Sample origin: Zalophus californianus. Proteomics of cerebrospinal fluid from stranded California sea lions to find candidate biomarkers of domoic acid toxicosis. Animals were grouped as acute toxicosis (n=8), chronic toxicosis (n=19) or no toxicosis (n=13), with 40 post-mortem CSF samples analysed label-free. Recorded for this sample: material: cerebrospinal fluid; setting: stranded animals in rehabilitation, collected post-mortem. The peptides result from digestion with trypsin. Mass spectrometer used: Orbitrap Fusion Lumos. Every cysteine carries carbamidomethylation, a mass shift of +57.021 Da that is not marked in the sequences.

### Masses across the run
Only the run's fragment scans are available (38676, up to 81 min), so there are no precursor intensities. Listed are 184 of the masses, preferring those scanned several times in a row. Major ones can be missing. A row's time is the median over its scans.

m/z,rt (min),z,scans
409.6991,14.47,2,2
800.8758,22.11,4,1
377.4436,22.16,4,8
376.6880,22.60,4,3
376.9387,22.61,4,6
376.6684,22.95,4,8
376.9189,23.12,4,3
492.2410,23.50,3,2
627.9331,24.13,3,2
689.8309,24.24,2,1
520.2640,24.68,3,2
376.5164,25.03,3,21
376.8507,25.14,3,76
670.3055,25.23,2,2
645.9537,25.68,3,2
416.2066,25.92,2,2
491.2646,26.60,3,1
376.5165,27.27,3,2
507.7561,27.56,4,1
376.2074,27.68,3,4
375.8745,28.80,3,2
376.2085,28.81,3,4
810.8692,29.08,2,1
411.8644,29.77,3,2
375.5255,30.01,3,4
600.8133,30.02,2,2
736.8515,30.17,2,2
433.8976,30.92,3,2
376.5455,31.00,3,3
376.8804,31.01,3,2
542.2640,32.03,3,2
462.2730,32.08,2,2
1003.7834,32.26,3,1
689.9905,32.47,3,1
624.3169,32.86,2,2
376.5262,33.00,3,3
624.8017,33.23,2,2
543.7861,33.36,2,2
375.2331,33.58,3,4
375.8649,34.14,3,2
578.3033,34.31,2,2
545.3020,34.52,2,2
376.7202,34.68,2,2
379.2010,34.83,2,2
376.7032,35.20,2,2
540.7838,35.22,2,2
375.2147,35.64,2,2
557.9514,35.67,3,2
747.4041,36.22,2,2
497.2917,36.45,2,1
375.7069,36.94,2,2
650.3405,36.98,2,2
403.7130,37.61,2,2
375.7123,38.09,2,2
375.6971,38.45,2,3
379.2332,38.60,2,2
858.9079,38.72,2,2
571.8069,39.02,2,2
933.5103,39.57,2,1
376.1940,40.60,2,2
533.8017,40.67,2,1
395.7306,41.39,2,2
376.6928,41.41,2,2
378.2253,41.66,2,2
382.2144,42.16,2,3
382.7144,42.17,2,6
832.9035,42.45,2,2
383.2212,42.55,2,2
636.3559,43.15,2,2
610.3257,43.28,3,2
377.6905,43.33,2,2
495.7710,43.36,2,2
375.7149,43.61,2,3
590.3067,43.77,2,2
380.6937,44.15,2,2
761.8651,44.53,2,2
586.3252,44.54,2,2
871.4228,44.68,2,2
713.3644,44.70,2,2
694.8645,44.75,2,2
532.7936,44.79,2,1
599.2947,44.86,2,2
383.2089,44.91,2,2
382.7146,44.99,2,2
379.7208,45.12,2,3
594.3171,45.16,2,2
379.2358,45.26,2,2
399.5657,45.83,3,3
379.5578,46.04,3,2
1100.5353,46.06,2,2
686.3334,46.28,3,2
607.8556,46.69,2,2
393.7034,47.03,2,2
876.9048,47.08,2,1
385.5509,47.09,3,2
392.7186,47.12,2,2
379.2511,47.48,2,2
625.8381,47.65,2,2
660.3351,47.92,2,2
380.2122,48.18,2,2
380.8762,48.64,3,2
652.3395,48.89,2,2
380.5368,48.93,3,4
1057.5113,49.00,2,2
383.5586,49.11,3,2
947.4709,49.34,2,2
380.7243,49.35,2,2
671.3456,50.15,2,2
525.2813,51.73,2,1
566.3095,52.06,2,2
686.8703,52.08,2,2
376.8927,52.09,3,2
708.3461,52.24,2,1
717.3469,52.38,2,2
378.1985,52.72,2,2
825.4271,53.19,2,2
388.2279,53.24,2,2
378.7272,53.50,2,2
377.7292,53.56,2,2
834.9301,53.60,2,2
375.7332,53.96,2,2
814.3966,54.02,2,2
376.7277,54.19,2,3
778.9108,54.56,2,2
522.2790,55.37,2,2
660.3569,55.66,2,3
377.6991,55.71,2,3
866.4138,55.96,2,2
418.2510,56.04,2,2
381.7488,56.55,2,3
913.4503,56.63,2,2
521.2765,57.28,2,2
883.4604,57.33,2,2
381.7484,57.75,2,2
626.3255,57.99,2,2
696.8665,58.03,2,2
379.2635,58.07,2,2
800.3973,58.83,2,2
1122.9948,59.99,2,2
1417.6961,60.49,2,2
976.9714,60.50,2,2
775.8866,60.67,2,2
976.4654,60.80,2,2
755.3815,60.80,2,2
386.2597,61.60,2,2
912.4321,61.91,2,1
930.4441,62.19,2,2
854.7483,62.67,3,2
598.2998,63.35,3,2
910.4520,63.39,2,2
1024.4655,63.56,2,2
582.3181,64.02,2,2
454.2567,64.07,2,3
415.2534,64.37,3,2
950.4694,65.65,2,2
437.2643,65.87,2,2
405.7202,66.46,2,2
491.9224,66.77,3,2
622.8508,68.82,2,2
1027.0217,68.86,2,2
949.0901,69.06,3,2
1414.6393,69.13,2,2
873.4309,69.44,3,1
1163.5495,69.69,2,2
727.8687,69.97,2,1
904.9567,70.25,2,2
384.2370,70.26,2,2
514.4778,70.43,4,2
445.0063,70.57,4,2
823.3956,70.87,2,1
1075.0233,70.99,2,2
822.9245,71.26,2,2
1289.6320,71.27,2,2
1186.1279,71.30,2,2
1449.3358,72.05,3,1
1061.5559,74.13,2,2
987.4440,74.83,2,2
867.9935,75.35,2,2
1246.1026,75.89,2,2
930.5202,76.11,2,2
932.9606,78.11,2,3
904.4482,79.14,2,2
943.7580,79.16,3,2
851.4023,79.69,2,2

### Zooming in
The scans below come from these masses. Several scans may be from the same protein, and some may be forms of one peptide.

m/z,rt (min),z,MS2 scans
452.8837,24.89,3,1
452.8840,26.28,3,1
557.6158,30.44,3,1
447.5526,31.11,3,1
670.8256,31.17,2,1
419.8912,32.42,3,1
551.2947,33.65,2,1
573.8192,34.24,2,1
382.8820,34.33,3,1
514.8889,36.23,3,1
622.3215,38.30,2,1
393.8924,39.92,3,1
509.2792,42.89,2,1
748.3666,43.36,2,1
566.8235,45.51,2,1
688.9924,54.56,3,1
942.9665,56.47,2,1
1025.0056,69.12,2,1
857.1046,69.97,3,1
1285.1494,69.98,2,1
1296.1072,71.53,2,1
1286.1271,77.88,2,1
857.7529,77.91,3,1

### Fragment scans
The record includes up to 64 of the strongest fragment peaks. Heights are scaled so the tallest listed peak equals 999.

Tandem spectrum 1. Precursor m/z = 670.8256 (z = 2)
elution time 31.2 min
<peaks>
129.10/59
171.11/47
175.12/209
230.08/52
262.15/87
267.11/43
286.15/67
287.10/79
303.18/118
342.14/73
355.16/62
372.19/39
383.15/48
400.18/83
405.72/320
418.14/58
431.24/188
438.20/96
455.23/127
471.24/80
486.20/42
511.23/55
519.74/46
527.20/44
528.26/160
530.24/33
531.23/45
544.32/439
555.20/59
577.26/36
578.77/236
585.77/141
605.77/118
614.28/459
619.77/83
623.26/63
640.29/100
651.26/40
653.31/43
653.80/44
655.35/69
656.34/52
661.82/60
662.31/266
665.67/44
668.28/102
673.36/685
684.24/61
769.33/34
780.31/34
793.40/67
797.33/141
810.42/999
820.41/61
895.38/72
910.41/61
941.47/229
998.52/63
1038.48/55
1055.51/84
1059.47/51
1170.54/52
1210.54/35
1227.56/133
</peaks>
Peak assignments: 175.12 -> y1, 303.18 -> y2, 431.24 -> y3, 544.32 -> y4, 673.36 -> y5, 810.42 -> y6, 405.72 -> y6++, 941.47 -> y7, 471.24 -> y7++, 1055.51 -> y8, 528.26 -> y8++, 1170.54 -> y9, 585.77 -> y9++, 1227.56 -> y10, 614.28 -> y10++, 171.11 -> b2, 286.15 -> b3, 400.18 -> b4, 531.23 -> b5, 668.28 -> b6, 797.33 -> b7, 910.41 -> b8, 1038.48 -> b9, 519.74 -> b9++, 655.35 -> y5-H2O, 656.34 -> y5-NH3, 793.40 -> y6-NH3, 577.26 -> y9-NH3++, 1210.54 -> y10-NH3, 605.77 -> y10-NH3++, 383.15 -> b4-NH3, 651.26 -> b6-NH3, 780.31 -> b7-NH3, 511.23 -> b9-NH3++, 372.19 -> a4, 640.29 -> a6, 769.33 -> a7, 661.82 -> precursor-H2O++, 662.31 -> precursor-NH3++, 230.08 -> int(DN), 267.11 -> int(HE), 287.10 -> int(GDN), 418.14 -> int(GDNM)
Possible sequences: {"IGDNMHELQQR": "99%"}

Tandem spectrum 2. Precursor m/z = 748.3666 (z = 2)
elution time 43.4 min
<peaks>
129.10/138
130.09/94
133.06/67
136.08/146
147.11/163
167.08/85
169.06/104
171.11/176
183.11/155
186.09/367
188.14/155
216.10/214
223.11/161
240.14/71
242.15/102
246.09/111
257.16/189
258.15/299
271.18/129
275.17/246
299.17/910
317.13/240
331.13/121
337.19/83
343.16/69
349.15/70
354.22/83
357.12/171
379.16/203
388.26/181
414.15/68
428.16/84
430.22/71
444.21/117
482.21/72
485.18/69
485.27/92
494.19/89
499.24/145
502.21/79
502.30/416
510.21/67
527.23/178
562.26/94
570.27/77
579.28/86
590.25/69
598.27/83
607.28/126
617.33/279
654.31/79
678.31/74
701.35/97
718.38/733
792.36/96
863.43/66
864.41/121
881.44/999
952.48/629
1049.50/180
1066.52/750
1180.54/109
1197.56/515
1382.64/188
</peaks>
Peak assignments: 147.11 -> y1, 275.17 -> y2, 388.26 -> y3, 502.30 -> y4, 617.33 -> y5, 718.38 -> y6, 881.44 -> y7, 952.48 -> y8, 1066.52 -> y9, 1197.56 -> y10, 1382.64 -> y12, 171.11 -> b2, 299.17 -> b3, 430.22 -> b4, 129.10 -> y1-H2O, 130.09 -> y1-NH3, 257.16 -> y2-H2O, 258.15 -> y2-NH3, 485.27 -> y4-NH3, 701.35 -> y6-NH3, 863.43 -> y7-H2O, 864.41 -> y7-NH3, 1049.50 -> y9-NH3, 1180.54 -> y10-NH3, 654.31 -> y11-H2O++, 527.23 -> b5-NH3, 598.27 -> b6-NH3, 271.18 -> a3, 186.09 -> int(GQ), 242.15 -> int(LQ), 246.09 -> int(MN), 317.13 -> int(GQM), 331.13 -> int(TDN), 343.16 -> int(DNL), 349.15 -> int(NAY), 444.21 -> int(TDNL), 494.19 -> int(YTDN), 136.08 -> immonium Y
Possible sequences: {"IGQMNAYTDNLQK": "99%"}

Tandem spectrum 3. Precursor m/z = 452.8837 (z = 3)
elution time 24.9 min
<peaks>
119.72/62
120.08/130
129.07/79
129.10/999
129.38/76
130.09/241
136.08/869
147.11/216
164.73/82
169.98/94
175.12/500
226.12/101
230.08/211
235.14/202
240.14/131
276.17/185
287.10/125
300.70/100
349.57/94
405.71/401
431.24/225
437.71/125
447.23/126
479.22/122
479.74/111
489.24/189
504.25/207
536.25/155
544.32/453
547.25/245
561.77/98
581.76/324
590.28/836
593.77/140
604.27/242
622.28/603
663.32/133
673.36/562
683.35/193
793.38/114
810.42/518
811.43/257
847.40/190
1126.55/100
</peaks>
Against scan 1, this peptide measures about 15.99 Da heavier. The peaks in common include that scan's y1, y3, y4, y5, y6 and y6++. Moved by the same mass, divided by the ion's charge: that scan's y8++ to 536.25, y9++ to 593.77, y10++ to 622.28.
Peak assignments: 175.12 -> y1, 431.24 -> y3, 544.32 -> y4, 673.36 -> y5, 810.42 -> y6, 405.71 -> y6++, 536.25 -> y8++, 593.77 -> y9++, 622.28 -> y10++, 504.25 -> y8-CH4SO++, 561.77 -> y9-CH4SO++, 590.28 -> y10-CH4SO++, 287.10 -> int(GDN)
Possible sequences: {"IGDNM[Oxidation]HELQQR": "99%"}

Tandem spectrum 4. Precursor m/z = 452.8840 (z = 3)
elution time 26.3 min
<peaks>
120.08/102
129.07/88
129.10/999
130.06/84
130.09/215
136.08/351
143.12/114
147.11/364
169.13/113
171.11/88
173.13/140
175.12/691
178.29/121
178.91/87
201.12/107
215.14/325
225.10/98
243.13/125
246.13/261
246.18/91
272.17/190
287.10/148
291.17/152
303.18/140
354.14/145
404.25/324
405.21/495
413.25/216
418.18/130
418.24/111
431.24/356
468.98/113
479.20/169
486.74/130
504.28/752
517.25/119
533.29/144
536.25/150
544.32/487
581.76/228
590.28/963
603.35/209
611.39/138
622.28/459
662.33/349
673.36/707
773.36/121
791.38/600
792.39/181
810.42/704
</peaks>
Same precursor as scan 3. Shared peaks include that scan's y1, y3, y4, y5, y6, y8++ and y10++.
Peak assignments: 175.12 -> y1, 303.18 -> y2, 431.24 -> y3, 544.32 -> y4, 673.36 -> y5, 810.42 -> y6, 536.25 -> y8++, 622.28 -> y10++, 171.11 -> b2, 590.28 -> y10-CH4SO++, 143.12 -> a2, 287.10 -> int(GDN)
Possible sequences: {"IGDNM[Oxidation]HELQQR": "99%"}

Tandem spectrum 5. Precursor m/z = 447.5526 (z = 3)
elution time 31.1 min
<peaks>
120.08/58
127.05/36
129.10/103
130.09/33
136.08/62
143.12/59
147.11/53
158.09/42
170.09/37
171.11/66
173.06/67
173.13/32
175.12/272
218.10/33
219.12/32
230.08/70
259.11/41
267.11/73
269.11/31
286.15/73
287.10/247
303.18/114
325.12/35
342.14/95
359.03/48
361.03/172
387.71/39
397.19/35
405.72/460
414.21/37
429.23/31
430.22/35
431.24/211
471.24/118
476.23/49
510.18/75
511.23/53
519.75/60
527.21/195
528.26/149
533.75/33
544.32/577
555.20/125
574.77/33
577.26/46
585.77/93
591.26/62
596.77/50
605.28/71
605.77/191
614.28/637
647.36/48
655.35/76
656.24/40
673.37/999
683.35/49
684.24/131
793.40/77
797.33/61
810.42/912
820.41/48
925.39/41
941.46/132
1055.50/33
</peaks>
Same neutral mass as scan 1, at another charge and at about the same time. The peaks in common include scan 1's y5, y6, y6++, y7, y7++, y8++, y9++ and y10++.
Peak assignments: 175.12 -> y1, 303.18 -> y2, 431.24 -> y3, 544.32 -> y4, 673.37 -> y5, 810.42 -> y6, 405.72 -> y6++, 941.46 -> y7, 471.24 -> y7++, 528.26 -> y8++, 585.77 -> y9++, 614.28 -> y10++, 171.11 -> b2, 797.33 -> b7, 158.09 -> y1-NH3, 286.15 -> y2-NH3, 414.21 -> y3-NH3, 655.35 -> y5-H2O, 793.40 -> y6-NH3, 577.26 -> y9-NH3++, 605.28 -> y10-H2O++, 605.77 -> y10-NH3++, 574.77 -> b10-H2O++, 143.12 -> a2, 173.06 -> int(GD), 230.08 -> int(DN), 267.11 -> int(HE), 269.11 -> int(MH), 287.10 -> int(GDN), 511.23 -> int(MHEL)
Possible sequences: {"IGDNMHELQQR": "99%"}

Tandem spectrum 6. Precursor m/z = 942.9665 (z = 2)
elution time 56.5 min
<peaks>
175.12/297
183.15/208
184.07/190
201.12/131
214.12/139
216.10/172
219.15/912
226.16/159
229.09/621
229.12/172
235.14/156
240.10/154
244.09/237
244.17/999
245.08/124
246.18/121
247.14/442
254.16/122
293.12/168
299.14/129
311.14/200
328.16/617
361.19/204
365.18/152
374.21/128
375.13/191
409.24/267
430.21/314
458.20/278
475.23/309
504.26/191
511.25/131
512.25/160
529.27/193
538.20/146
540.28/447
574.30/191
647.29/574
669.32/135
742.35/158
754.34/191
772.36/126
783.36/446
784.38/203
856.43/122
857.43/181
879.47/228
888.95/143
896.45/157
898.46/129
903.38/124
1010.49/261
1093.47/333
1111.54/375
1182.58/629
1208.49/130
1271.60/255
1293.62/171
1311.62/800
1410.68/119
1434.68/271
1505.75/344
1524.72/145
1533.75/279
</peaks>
Peak assignments: 246.18 -> y2, 409.24 -> y3, 540.28 -> y4, 669.32 -> y5, 783.36 -> y6, 896.45 -> y7, 1010.49 -> y8, 1111.54 -> y9, 1182.58 -> y10, 1311.62 -> y11, 1410.68 -> y12, 1524.72 -> y13, 247.14 -> b2, 361.19 -> b3, 475.23 -> b4, 574.30 -> b5, 1293.62 -> y11-H2O, 458.20 -> b4-NH3, 857.43 -> b8-H2O, 219.15 -> a2, 328.16 -> int(VNN), 375.13 -> int(NEM)
Possible sequences: {"FVNNVEATNINEMYVK": "99%"}

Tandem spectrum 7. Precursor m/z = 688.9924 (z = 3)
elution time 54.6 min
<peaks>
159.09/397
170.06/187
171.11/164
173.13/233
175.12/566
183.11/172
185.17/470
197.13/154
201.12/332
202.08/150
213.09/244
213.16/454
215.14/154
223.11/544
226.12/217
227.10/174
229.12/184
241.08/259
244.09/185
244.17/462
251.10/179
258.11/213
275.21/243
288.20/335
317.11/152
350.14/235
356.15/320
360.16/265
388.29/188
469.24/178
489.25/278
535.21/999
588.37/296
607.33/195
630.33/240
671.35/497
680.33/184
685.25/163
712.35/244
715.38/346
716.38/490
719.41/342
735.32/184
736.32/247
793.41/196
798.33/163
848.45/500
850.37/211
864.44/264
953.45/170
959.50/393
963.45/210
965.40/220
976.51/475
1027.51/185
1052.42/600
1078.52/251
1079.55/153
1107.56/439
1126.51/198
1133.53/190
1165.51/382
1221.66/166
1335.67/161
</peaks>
Peak assignments: 275.21 -> y2, 388.29 -> y3, 588.37 -> y5, 719.41 -> y6, 848.45 -> y7, 976.51 -> y8, 1107.56 -> y9, 1335.67 -> y11, 959.50 -> y8-NH3
Possible sequences: {"AAQEENSDLMQEMAELKK": "90%"}

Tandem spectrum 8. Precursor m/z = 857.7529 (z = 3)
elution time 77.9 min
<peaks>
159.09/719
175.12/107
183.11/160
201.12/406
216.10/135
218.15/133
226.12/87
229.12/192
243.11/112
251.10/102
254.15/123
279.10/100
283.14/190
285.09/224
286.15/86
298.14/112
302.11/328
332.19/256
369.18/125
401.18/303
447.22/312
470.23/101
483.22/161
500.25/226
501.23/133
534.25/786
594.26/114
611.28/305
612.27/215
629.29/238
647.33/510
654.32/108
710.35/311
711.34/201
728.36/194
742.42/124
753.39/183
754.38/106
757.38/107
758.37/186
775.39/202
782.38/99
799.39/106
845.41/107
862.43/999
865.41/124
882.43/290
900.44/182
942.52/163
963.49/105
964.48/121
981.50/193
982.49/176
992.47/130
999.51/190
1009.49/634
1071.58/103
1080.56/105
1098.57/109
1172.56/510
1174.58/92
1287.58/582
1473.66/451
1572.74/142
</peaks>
Peak assignments: 218.15 -> y2, 332.19 -> y3, 447.22 -> y4, 534.25 -> y5, 647.33 -> y6, 775.39 -> y7, 862.43 -> y8, 1009.49 -> y9, 1172.56 -> y10, 1287.58 -> y11, 1473.66 -> y12, 1572.74 -> y13, 229.12 -> b2, 501.23 -> b5, 629.29 -> b6, 728.36 -> b7, 799.39 -> b8, 900.44 -> b9, 999.51 -> b10, 1098.57 -> b11, 757.38 -> y7-H2O, 758.37 -> y7-NH3, 845.41 -> y8-NH3, 992.47 -> y9-NH3, 298.14 -> b3-H2O, 369.18 -> b4-H2O, 483.22 -> b5-H2O, 611.28 -> b6-H2O, 612.27 -> b6-NH3, 710.35 -> b7-H2O, 711.34 -> b7-NH3, 782.38 -> b8-NH3, 882.43 -> b9-H2O, 981.50 -> b10-H2O, 982.49 -> b10-NH3, 1080.56 -> b11-H2O, 201.12 -> a2, 216.10 -> int(SQ), 243.11 -> int(NQ), 251.10 -> int(DY-CO), 279.10 -> int(DY), 286.15 -> int(VW), 302.11 -> int(WD), 401.18 -> int(VWD), 500.25 -> int(VVWD), 159.09 -> immonium W
Possible sequences: {"EVSANQVATVVWDYFSQLSDNAK": "99%"}

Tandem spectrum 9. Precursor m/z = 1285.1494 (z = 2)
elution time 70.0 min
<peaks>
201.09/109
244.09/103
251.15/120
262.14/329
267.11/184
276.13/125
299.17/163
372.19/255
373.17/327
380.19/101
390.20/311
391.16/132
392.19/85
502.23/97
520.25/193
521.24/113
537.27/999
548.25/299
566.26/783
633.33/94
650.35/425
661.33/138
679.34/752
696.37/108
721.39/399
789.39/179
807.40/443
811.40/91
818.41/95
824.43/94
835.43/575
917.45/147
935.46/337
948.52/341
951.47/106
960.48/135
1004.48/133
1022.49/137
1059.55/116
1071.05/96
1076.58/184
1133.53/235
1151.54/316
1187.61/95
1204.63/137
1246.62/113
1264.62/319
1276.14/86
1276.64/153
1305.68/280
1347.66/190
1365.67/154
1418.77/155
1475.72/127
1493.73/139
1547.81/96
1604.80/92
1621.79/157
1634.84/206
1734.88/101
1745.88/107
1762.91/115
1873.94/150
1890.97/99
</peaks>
Peak assignments: 262.14 -> y2, 390.20 -> y3, 537.27 -> y4, 650.35 -> y5, 721.39 -> y6, 835.43 -> y7, 948.52 -> y8, 1076.58 -> y9, 1204.63 -> y10, 1305.68 -> y11, 1418.77 -> y12, 1547.81 -> y13, 1634.84 -> y14, 1762.91 -> y15, 1890.97 -> y16, 1071.05 -> y18++, 201.09 -> b2, 566.26 -> b5, 679.34 -> b6, 807.40 -> b7, 935.46 -> b8, 1022.49 -> b9, 1151.54 -> b10, 1264.62 -> b11, 1365.67 -> b12, 1493.73 -> b13, 1621.79 -> b14, 811.40 -> b14++, 1734.88 -> b15, 960.48 -> b17++, 372.19 -> y3-H2O, 373.17 -> y3-NH3, 633.33 -> y5-NH3, 818.41 -> y7-NH3, 1059.55 -> y9-NH3, 1187.61 -> y10-NH3, 1745.88 -> y15-NH3, 1873.94 -> y16-NH3, 548.25 -> b5-H2O, 661.33 -> b6-H2O, 789.39 -> b7-H2O, 917.45 -> b8-H2O, 1004.48 -> b9-H2O, 1133.53 -> b10-H2O, 1246.62 -> b11-H2O, 1347.66 -> b12-H2O, 1475.72 -> b13-H2O, 951.47 -> b17-H2O++, 1276.14 -> precursor-H2O++, 1276.64 -> precursor-NH3++, 244.09 -> int(QD), 251.15 -> int(HL), 267.11 -> int(EH), 276.13 -> int(FQ), 299.17 -> int(LNA), 380.19 -> int(EHL), 391.16 -> int(FQD)
Possible sequences: {"EAVEHLQQSELTQQLNALFQDK": "99%"}

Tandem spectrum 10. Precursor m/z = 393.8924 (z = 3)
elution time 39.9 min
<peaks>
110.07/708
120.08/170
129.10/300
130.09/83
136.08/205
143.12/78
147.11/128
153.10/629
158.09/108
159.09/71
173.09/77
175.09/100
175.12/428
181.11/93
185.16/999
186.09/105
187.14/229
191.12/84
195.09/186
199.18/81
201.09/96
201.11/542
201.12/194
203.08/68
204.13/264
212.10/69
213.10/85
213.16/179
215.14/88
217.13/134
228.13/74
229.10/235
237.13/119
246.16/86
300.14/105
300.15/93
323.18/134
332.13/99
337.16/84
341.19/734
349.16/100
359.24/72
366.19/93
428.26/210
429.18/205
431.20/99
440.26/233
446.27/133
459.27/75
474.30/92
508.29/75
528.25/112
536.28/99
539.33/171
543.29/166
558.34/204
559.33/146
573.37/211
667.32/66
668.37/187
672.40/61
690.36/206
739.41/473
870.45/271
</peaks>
Peak assignments: 147.11 -> y1, 204.13 -> y2, 341.19 -> y3, 440.26 -> y4, 539.33 -> y5, 668.37 -> y6, 739.41 -> y7, 870.45 -> y8, 213.16 -> b2, 129.10 -> y1-H2O, 130.09 -> y1-NH3, 185.16 -> a2, 300.14 -> int(PMA), 332.13 -> int(MAE), 429.18 -> int(PMAE), 431.20 -> int(MAEV), 528.25 -> int(PMAEV), 110.07 -> immonium H
Possible sequences: {"LVPMAEVVHGK": "99%"}

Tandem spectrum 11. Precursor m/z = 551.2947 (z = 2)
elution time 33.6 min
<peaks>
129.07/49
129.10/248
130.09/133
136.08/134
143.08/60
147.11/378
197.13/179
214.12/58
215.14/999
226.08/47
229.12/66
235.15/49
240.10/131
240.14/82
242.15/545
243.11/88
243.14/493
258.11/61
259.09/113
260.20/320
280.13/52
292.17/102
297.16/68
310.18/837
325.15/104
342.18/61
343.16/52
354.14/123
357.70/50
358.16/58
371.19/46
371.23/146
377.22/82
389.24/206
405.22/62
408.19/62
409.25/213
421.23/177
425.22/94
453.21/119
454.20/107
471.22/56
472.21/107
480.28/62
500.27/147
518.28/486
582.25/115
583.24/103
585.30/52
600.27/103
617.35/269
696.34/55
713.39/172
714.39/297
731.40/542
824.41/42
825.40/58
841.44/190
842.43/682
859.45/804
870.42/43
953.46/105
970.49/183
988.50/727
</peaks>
Peak assignments: 147.11 -> y1, 260.20 -> y2, 389.24 -> y3, 518.28 -> y4, 617.35 -> y5, 731.40 -> y6, 859.45 -> y7, 988.50 -> y8, 243.14 -> b2, 371.19 -> b3, 129.10 -> y1-H2O, 130.09 -> y1-NH3, 371.23 -> y3-H2O, 500.27 -> y4-H2O, 713.39 -> y6-H2O, 841.44 -> y7-H2O, 842.43 -> y7-NH3, 421.23 -> y7-H2O++, 970.49 -> y8-H2O, 215.14 -> a2, 214.12 -> int(NV), 229.12 -> int(VE), 240.10 -> int(EQ-H2O), 243.11 -> int(QN), 258.11 -> int(EQ), 259.09 -> int(EE), 325.15 -> int(NVE-H2O), 342.18 -> int(QNV), 343.16 -> int(NVE), 358.16 -> int(VEE), 471.22 -> int(EQNV), 472.21 -> int(NVEE)
Possible sequences: {"IEQNVEELK": "99%"}

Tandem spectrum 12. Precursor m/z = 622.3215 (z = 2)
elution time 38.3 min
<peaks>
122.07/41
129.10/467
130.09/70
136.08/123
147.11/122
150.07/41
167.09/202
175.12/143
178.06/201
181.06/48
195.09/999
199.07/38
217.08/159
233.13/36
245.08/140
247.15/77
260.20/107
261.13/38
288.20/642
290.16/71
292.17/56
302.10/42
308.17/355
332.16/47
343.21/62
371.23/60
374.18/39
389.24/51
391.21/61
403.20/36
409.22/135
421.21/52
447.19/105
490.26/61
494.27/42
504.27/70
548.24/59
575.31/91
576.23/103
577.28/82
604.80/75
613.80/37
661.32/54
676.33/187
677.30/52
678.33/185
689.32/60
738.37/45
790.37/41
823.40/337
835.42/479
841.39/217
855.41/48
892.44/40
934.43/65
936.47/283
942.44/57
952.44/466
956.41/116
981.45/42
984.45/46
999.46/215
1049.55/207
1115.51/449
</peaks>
Peak assignments: 147.11 -> y1, 260.20 -> y2, 389.24 -> y3, 504.27 -> y4, 575.31 -> y5, 738.37 -> y6, 835.42 -> y7, 936.47 -> y8, 1049.55 -> y9, 195.09 -> b2, 308.17 -> b3, 409.22 -> b4, 984.45 -> b9, 129.10 -> y1-H2O, 130.09 -> y1-NH3, 371.23 -> y3-H2O, 290.16 -> b3-H2O, 391.21 -> b4-H2O, 167.09 -> a2, 332.16 -> int(PYA), 447.19 -> int(PYAD), 576.23 -> int(PYADE), 689.32 -> int(PYADEL), 136.08 -> immonium Y
Possible sequences: {"GHLTPYADELK": "99%"}
Another precursor seems to contribute: KYEFGESDLR/2 at m/z 622.30, with 175.12 -> y1, 288.20 -> y2, 292.17 -> b2, 421.21 -> b3, 490.26 -> y4, 676.33 -> y6, 823.40 -> y7, 952.44 -> y8, 956.41 -> b8, 1115.51 -> y9

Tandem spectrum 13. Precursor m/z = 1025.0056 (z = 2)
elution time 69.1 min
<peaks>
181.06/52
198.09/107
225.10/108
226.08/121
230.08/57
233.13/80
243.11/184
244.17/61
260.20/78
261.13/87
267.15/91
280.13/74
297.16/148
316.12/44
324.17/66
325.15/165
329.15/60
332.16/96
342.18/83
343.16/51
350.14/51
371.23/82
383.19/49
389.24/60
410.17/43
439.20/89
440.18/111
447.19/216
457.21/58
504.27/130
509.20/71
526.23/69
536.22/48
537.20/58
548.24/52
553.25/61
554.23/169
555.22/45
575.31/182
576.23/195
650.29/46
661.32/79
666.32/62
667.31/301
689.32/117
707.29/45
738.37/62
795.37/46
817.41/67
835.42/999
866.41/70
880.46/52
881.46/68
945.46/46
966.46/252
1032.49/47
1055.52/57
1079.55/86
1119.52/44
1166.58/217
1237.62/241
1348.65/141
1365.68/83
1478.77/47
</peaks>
Peak assignments: 260.20 -> y2, 389.24 -> y3, 504.27 -> y4, 575.31 -> y5, 738.37 -> y6, 835.42 -> y7, 966.46 -> y8, 1079.55 -> y9, 1166.58 -> y10, 1237.62 -> y11, 1365.68 -> y12, 1478.77 -> y13, 243.11 -> b2, 342.18 -> b3, 457.21 -> b4, 371.23 -> y3-H2O, 817.41 -> y7-H2O, 1348.65 -> y12-NH3, 225.10 -> b2-H2O, 226.08 -> b2-NH3, 324.17 -> b3-H2O, 325.15 -> b3-NH3, 439.20 -> b4-H2O, 440.18 -> b4-NH3, 553.25 -> b5-H2O, 554.23 -> b5-NH3, 666.32 -> b6-H2O, 667.31 -> b6-NH3, 795.37 -> b7-NH3, 866.41 -> b8-NH3, 230.08 -> int(DN), 233.13 -> int(PY-CO), 261.13 -> int(PY), 316.12 -> int(ADE), 329.15 -> int(NVD), 332.16 -> int(SLM), 343.16 -> int(DNL), 350.14 -> int(YAD), 447.19 -> int(PYAD), 576.23 -> int(PYADE), 689.32 -> int(PYADEL)
Possible sequences: {"QNVDNLQASLMPYADELK": "99%"}

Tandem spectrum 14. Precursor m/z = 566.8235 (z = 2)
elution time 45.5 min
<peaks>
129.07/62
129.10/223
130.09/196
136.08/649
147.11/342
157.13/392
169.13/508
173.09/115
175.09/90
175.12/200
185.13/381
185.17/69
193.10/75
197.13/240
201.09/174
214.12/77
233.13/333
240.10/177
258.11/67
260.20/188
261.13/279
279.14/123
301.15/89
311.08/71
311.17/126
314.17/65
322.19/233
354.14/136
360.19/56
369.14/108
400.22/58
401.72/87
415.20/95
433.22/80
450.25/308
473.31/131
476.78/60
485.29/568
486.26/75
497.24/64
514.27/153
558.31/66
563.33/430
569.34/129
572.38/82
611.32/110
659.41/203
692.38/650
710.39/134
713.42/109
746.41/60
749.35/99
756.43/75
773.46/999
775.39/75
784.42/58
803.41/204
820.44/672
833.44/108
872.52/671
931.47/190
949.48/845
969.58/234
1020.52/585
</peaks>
Peak assignments: 147.11 -> y1, 260.20 -> y2, 473.31 -> y4, 572.38 -> y5, 659.41 -> y6, 773.46 -> y7, 872.52 -> y8, 969.58 -> y9, 485.29 -> y9++, 261.13 -> b2, 360.19 -> b3, 129.10 -> y1-H2O, 130.09 -> y1-NH3, 756.43 -> y7-NH3, 476.78 -> y9-NH3++, 233.13 -> a2, 558.31 -> precursor-NH3++, 301.15 -> int(VNS), 311.17 -> int(PVN), 400.22 -> int(VNSV), 415.20 -> int(NSVN), 611.32 -> int(PVNSVN), 136.08 -> immonium Y
Possible sequences: {"YPVNSVNVLK": "99%"}
Another precursor seems to contribute: LAEQELQFR/2 at m/z 567.30, with 175.12 -> y1, 185.13 -> b2, 314.17 -> b3, 322.19 -> y2, 450.25 -> y3, 563.33 -> y4, 692.38 -> y5, 820.44 -> y6, 949.48 -> y7, 1020.52 -> y8

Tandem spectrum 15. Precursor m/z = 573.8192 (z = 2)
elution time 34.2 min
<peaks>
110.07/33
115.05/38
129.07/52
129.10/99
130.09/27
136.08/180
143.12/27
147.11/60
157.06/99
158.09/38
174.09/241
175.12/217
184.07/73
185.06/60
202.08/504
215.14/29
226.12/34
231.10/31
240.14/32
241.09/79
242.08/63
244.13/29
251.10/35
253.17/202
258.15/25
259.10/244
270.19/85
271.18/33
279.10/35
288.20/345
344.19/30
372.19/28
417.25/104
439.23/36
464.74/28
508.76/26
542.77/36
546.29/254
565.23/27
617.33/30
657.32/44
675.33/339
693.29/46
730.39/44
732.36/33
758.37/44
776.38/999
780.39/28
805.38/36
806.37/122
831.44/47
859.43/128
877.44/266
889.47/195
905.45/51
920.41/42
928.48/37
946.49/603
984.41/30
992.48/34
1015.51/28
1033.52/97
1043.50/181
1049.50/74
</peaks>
Peak assignments: 175.12 -> y1, 288.20 -> y2, 417.25 -> y3, 546.29 -> y4, 617.33 -> y5, 780.39 -> y6, 877.44 -> y7, 439.23 -> y7++, 270.19 -> b2, 730.39 -> b6, 859.43 -> b7, 158.09 -> y1-NH3, 271.18 -> y2-NH3, 508.76 -> y8-NH3++, 253.17 -> b2-NH3, 831.44 -> a7, 136.08 -> immonium Y
Possible sequences: {"LRPYAEELR": "99%"}

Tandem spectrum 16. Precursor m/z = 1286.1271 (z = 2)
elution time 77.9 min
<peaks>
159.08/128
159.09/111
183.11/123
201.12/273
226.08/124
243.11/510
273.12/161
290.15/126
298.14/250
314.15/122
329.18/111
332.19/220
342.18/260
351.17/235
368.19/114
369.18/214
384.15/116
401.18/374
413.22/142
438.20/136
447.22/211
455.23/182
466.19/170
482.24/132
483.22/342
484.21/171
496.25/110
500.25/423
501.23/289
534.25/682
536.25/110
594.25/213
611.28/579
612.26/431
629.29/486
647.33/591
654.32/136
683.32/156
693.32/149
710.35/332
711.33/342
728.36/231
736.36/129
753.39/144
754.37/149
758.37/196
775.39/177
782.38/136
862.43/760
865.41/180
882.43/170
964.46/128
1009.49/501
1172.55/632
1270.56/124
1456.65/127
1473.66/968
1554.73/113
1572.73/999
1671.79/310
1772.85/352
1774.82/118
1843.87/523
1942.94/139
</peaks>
The same neutral mass as scan 8, in a different charge state and at about the same time. Recurring here: that scan's y5, y6, y7, y8, y9, y10, y12 and y13.
Peak assignments: 332.19 -> y3, 447.22 -> y4, 534.25 -> y5, 647.33 -> y6, 775.39 -> y7, 862.43 -> y8, 1009.49 -> y9, 1172.55 -> y10, 1473.66 -> y12, 1572.73 -> y13, 1671.79 -> y14, 1772.85 -> y15, 1843.87 -> y16, 1942.94 -> y17, 501.23 -> b5, 629.29 -> b6, 728.36 -> b7, 758.37 -> y7-NH3, 1270.56 -> y11-NH3, 1456.65 -> y12-NH3, 1554.73 -> y13-H2O, 298.14 -> b3-H2O, 369.18 -> b4-H2O, 483.22 -> b5-H2O, 484.21 -> b5-NH3, 611.28 -> b6-H2O, 612.26 -> b6-NH3, 710.35 -> b7-H2O, 711.33 -> b7-NH3, 882.43 -> b9-H2O, 201.12 -> a2, 159.08 -> int(SA), 243.11 -> int(NQ), 273.12 -> int(SAN), 314.15 -> int(ANQ), 329.18 -> int(SQL), 342.18 -> int(NQV), 401.18 -> int(VWD), 413.22 -> int(ANQV), 500.25 -> int(VVWD), 159.09 -> immonium W
Possible sequences: {"EVSANQVATVVWDYFSQLSDNAK": "99%"}

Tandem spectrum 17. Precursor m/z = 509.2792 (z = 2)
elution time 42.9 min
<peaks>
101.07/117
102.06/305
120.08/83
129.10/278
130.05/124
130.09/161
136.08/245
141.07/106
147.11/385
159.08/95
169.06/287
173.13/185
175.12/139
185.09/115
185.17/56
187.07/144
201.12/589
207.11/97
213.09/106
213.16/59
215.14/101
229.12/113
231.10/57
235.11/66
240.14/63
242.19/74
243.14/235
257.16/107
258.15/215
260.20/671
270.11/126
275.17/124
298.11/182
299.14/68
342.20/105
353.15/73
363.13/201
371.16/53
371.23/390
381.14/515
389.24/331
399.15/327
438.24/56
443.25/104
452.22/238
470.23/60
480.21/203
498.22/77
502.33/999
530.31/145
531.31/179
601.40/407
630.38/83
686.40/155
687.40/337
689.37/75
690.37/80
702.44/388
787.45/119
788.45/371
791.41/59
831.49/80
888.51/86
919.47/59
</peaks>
Peak assignments: 147.11 -> y1, 260.20 -> y2, 389.24 -> y3, 502.33 -> y4, 601.40 -> y5, 702.44 -> y6, 831.49 -> y7, 888.51 -> y8, 187.07 -> b2, 129.10 -> y1-H2O, 130.09 -> y1-NH3, 242.19 -> y2-H2O, 371.23 -> y3-H2O, 169.06 -> b2-H2O, 298.11 -> b3-H2O, 399.15 -> b4-H2O, 498.22 -> b5-H2O, 102.06 -> a1, 159.08 -> a2, 173.13 -> int(TV-CO), 185.17 -> int(VI-CO), 201.12 -> int(TV), 213.09 -> int(ET-H2O), 213.16 -> int(VI), 215.14 -> int(IE-CO), 231.10 -> int(ET), 243.14 -> int(IE), 342.20 -> int(VIE), 443.25 -> int(ETVI)
Possible sequences: {"EGETVIELK": "99%"}

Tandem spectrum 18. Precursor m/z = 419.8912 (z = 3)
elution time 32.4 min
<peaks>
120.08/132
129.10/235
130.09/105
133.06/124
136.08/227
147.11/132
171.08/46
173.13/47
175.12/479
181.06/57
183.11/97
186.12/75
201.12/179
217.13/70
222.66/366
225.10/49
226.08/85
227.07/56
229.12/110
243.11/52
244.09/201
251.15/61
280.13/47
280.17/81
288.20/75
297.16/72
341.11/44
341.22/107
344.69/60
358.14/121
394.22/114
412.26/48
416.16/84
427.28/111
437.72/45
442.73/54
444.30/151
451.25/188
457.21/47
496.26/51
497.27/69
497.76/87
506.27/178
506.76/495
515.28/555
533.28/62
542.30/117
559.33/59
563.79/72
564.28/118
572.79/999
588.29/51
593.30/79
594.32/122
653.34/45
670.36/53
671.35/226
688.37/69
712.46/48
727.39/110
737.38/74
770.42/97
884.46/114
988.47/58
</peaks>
Peak assignments: 175.12 -> y1, 444.30 -> y3, 222.66 -> y3++, 559.33 -> y4, 280.17 -> y4++, 688.37 -> y5, 344.69 -> y5++, 394.22 -> y6++, 451.25 -> y7++, 515.28 -> y8++, 572.79 -> y9++, 229.12 -> b2, 427.28 -> y3-NH3, 542.30 -> y4-NH3, 670.36 -> y5-H2O, 671.35 -> y5-NH3, 770.42 -> y6-NH3, 884.46 -> y7-NH3, 442.73 -> y7-NH3++, 506.27 -> y8-H2O++, 506.76 -> y8-NH3++, 563.79 -> y9-H2O++, 564.28 -> y9-NH3++, 533.28 -> b9-H2O++, 201.12 -> a2, 243.11 -> int(QN), 244.09 -> int(DQ), 358.14 -> int(DQN), 457.21 -> int(DQNV)
Possible sequences: {"IDQNVEDLRR": "99%"}

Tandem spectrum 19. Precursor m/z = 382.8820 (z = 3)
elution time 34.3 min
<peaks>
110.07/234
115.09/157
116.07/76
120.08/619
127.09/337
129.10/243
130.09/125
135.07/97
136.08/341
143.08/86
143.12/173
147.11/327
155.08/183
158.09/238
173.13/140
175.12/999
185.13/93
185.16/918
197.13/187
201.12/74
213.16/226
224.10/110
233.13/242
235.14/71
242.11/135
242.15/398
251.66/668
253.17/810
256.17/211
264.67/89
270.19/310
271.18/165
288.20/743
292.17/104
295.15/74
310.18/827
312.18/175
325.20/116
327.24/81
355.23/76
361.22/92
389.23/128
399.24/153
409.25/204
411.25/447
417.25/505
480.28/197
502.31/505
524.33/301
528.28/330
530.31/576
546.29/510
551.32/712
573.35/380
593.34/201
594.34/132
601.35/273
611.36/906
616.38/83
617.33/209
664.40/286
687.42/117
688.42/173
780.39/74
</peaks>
Same neutral mass as scan 15, in a different charge state and at about the same time. Recurring here: that scan's b2, y1, y2, y3, y4, y5 and y6.
Peak assignments: 175.12 -> y1, 288.20 -> y2, 417.25 -> y3, 546.29 -> y4, 617.33 -> y5, 780.39 -> y6, 270.19 -> b2, 530.31 -> b4, 601.35 -> b5, 158.09 -> y1-NH3, 271.18 -> y2-NH3, 399.24 -> y3-H2O, 528.28 -> y4-H2O, 253.17 -> b2-NH3, 127.09 -> b2-NH3++, 502.31 -> a4, 573.35 -> a5, 136.08 -> immonium Y
Possible sequences: {"LRPYAEELR": "99%"}
Another precursor seems to contribute: VLAAVYK/2 at m/z 382.24, with 147.11 -> y1, 213.16 -> b2, 310.18 -> y2, 355.23 -> b4, 409.25 -> y3, 480.28 -> y4, 551.32 -> y5, 664.40 -> y6

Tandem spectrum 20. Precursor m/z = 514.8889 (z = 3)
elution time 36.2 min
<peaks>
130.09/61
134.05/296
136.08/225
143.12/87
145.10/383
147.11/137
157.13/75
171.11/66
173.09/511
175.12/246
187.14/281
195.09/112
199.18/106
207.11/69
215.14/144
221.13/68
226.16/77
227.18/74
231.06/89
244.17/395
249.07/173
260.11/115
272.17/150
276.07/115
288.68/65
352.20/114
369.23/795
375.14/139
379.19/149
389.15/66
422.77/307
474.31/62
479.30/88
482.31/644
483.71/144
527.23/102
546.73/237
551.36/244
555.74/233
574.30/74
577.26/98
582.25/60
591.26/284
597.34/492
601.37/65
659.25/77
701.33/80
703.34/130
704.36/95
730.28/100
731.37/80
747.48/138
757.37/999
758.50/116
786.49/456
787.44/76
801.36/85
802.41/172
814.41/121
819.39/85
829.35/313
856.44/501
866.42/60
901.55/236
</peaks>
Peak assignments: 134.05 -> y1, 249.07 -> y2, 195.09 -> b2, 659.25 -> b6, 730.28 -> b7, 829.35 -> b8, 483.71 -> b9++, 527.23 -> b10++, 555.74 -> b11++, 591.26 -> b12++, 231.06 -> y2-H2O, 546.73 -> b11-H2O++, 582.25 -> b12-H2O++, 801.36 -> a8, 136.08 -> immonium Y
Possible sequences: {"HGGYEDAVHSGALDD": "99%"}
Another precursor seems to contribute: KGPPVPPLPK/2 at m/z 515.33, with 147.11 -> y1, 244.17 -> y2, 479.30 -> b5, 551.36 -> y5, 747.48 -> y7, 786.49 -> b8

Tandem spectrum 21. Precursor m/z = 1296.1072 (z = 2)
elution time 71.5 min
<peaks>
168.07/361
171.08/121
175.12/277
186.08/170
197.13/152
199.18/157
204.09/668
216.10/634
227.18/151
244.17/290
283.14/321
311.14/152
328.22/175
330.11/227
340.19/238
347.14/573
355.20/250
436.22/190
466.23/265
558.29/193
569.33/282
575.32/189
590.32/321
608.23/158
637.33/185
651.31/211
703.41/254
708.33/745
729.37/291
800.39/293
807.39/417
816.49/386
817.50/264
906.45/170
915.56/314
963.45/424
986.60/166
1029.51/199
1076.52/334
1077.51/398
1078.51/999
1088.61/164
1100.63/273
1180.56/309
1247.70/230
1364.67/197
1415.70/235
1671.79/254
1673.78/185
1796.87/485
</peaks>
Peak assignments: 436.22 -> y4, 651.31 -> y6, 708.33 -> y7, 807.39 -> y8, 1180.56 -> y11, 1364.67 -> y13, 1671.79 -> y16, 216.10 -> b2, 347.14 -> b3, 330.11 -> b3-NH3
Possible sequences: {"SQMESMLISGYALNCVVGSQGMTK": "90%"}

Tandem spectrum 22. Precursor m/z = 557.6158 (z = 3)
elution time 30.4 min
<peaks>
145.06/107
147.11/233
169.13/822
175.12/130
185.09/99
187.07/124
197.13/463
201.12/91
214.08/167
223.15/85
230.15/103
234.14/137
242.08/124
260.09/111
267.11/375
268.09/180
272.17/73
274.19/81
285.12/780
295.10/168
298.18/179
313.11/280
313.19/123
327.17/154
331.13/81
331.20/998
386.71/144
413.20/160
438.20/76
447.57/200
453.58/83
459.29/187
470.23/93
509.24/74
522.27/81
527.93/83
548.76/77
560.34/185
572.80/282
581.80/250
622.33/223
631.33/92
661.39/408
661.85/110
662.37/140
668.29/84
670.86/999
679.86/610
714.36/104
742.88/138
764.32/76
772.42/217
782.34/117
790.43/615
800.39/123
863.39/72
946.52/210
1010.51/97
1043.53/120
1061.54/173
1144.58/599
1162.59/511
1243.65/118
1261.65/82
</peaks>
Peak assignments: none made
Possible sequences: unassigned

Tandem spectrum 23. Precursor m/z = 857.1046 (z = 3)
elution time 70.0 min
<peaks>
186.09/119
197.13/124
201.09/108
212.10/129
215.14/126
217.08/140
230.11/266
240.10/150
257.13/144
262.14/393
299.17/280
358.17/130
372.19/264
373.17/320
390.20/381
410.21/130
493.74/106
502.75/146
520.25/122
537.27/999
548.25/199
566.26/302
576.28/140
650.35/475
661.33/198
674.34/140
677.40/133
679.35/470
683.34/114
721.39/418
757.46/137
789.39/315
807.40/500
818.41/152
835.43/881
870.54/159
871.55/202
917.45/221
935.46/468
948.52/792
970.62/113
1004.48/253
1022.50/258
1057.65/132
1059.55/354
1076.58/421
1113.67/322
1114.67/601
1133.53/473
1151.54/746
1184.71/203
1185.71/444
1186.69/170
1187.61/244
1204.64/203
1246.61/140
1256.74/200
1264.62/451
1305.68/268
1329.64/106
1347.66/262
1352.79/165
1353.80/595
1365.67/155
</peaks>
The same neutral mass as scan 9, at another charge and at about the same time. The peaks in common include that scan's y4, y5, y6, y7, y8, y9, y10 and y11.
Peak assignments: 262.14 -> y2, 390.20 -> y3, 537.27 -> y4, 650.35 -> y5, 721.39 -> y6, 835.43 -> y7, 948.52 -> y8, 1076.58 -> y9, 1204.64 -> y10, 1305.68 -> y11, 201.09 -> b2, 566.26 -> b5, 679.35 -> b6, 807.40 -> b7, 935.46 -> b8, 1022.50 -> b9, 1151.54 -> b10, 576.28 -> b10++, 1264.62 -> b11, 1365.67 -> b12, 683.34 -> b12++, 372.19 -> y3-H2O, 373.17 -> y3-NH3, 818.41 -> y7-NH3, 1059.55 -> y9-NH3, 1187.61 -> y10-NH3, 548.25 -> b5-H2O, 661.33 -> b6-H2O, 789.39 -> b7-H2O, 917.45 -> b8-H2O, 1004.48 -> b9-H2O, 502.75 -> b9-H2O++, 1133.53 -> b10-H2O, 1246.61 -> b11-H2O, 1347.66 -> b12-H2O, 674.34 -> b12-H2O++, 186.09 -> int(NA), 197.13 -> int(LT-H2O), 212.10 -> int(TQ-H2O), 215.14 -> int(LT), 217.08 -> int(SE), 230.11 -> int(TQ), 257.13 -> int(QQ), 299.17 -> int(LNA), 358.17 -> int(TQQ)
Possible sequences: {"EAVEHLQQSELTQQLNALFQDK": "99%"}

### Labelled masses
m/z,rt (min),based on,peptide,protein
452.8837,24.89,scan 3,IGDNM[Oxidation]HELQQR,APOA4
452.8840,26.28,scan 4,IGDNM[Oxidation]HELQQR,APOA4
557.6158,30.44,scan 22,unknown,-
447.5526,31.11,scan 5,IGDNMHELQQR,APOA4
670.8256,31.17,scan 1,IGDNMHELQQR,APOA4
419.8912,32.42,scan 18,IDQNVEDLRR,APOA4
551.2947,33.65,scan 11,IEQNVEELK,APOA4
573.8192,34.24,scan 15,LRPYAEELR,APOA4
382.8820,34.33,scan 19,LRPYAEELR,APOA4
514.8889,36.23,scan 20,HGGYEDAVHSGALDD,TCP1
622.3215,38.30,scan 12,GHLTPYADELK,APOA4
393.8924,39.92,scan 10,LVPMAEVVHGK,APOA4
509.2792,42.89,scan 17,EGETVIELK,CD47
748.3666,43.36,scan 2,IGQMNAYTDNLQK,APOA4
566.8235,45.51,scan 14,YPVNSVNVLK,TCP1
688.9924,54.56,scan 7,AAQEENSDLMQEMAELKK,CLIP1
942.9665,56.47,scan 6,FVNNVEATNINEMYVK,CD47
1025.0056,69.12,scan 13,QNVDNLQASLMPYADELK,APOA4
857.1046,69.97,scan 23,EAVEHLQQSELTQQLNALFQDK,APOA4
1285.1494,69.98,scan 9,EAVEHLQQSELTQQLNALFQDK,APOA4
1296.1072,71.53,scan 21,SQMESMLISGYALNCVVGSQGMTK,TCP1
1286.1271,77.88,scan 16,EVSANQVATVVWDYFSQLSDNAK,APOA4
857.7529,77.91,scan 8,EVSANQVATVVWDYFSQLSDNAK,APOA4

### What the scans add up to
- Scans 1, 2, 3, 4, 5, 8, 9, 10, 11, 12, 13, 15, 16, 18, 19 and 23: 10 peptides of Apolipoprotein A-IV (APOA4, A0A6J2C0Z8). These scans cover residues 21-78, 124-143, 170-187, 190-209, 212-221 and 267-277 of its 382 residues.
- Scans 6 and 17: 2 peptides of Leukocyte surface antigen CD47 (CD47, A0A6J2CHC4). These scans cover residues 41-56 and 119-127 of its 320 residues.
- Scans 14, 20 and 21: 3 peptides of T-complex protein 1 subunit alpha (TCP1, A0A6J2DSQ7). These scans cover residues 190-199, 204-227 and 542-556 of its 556 residues.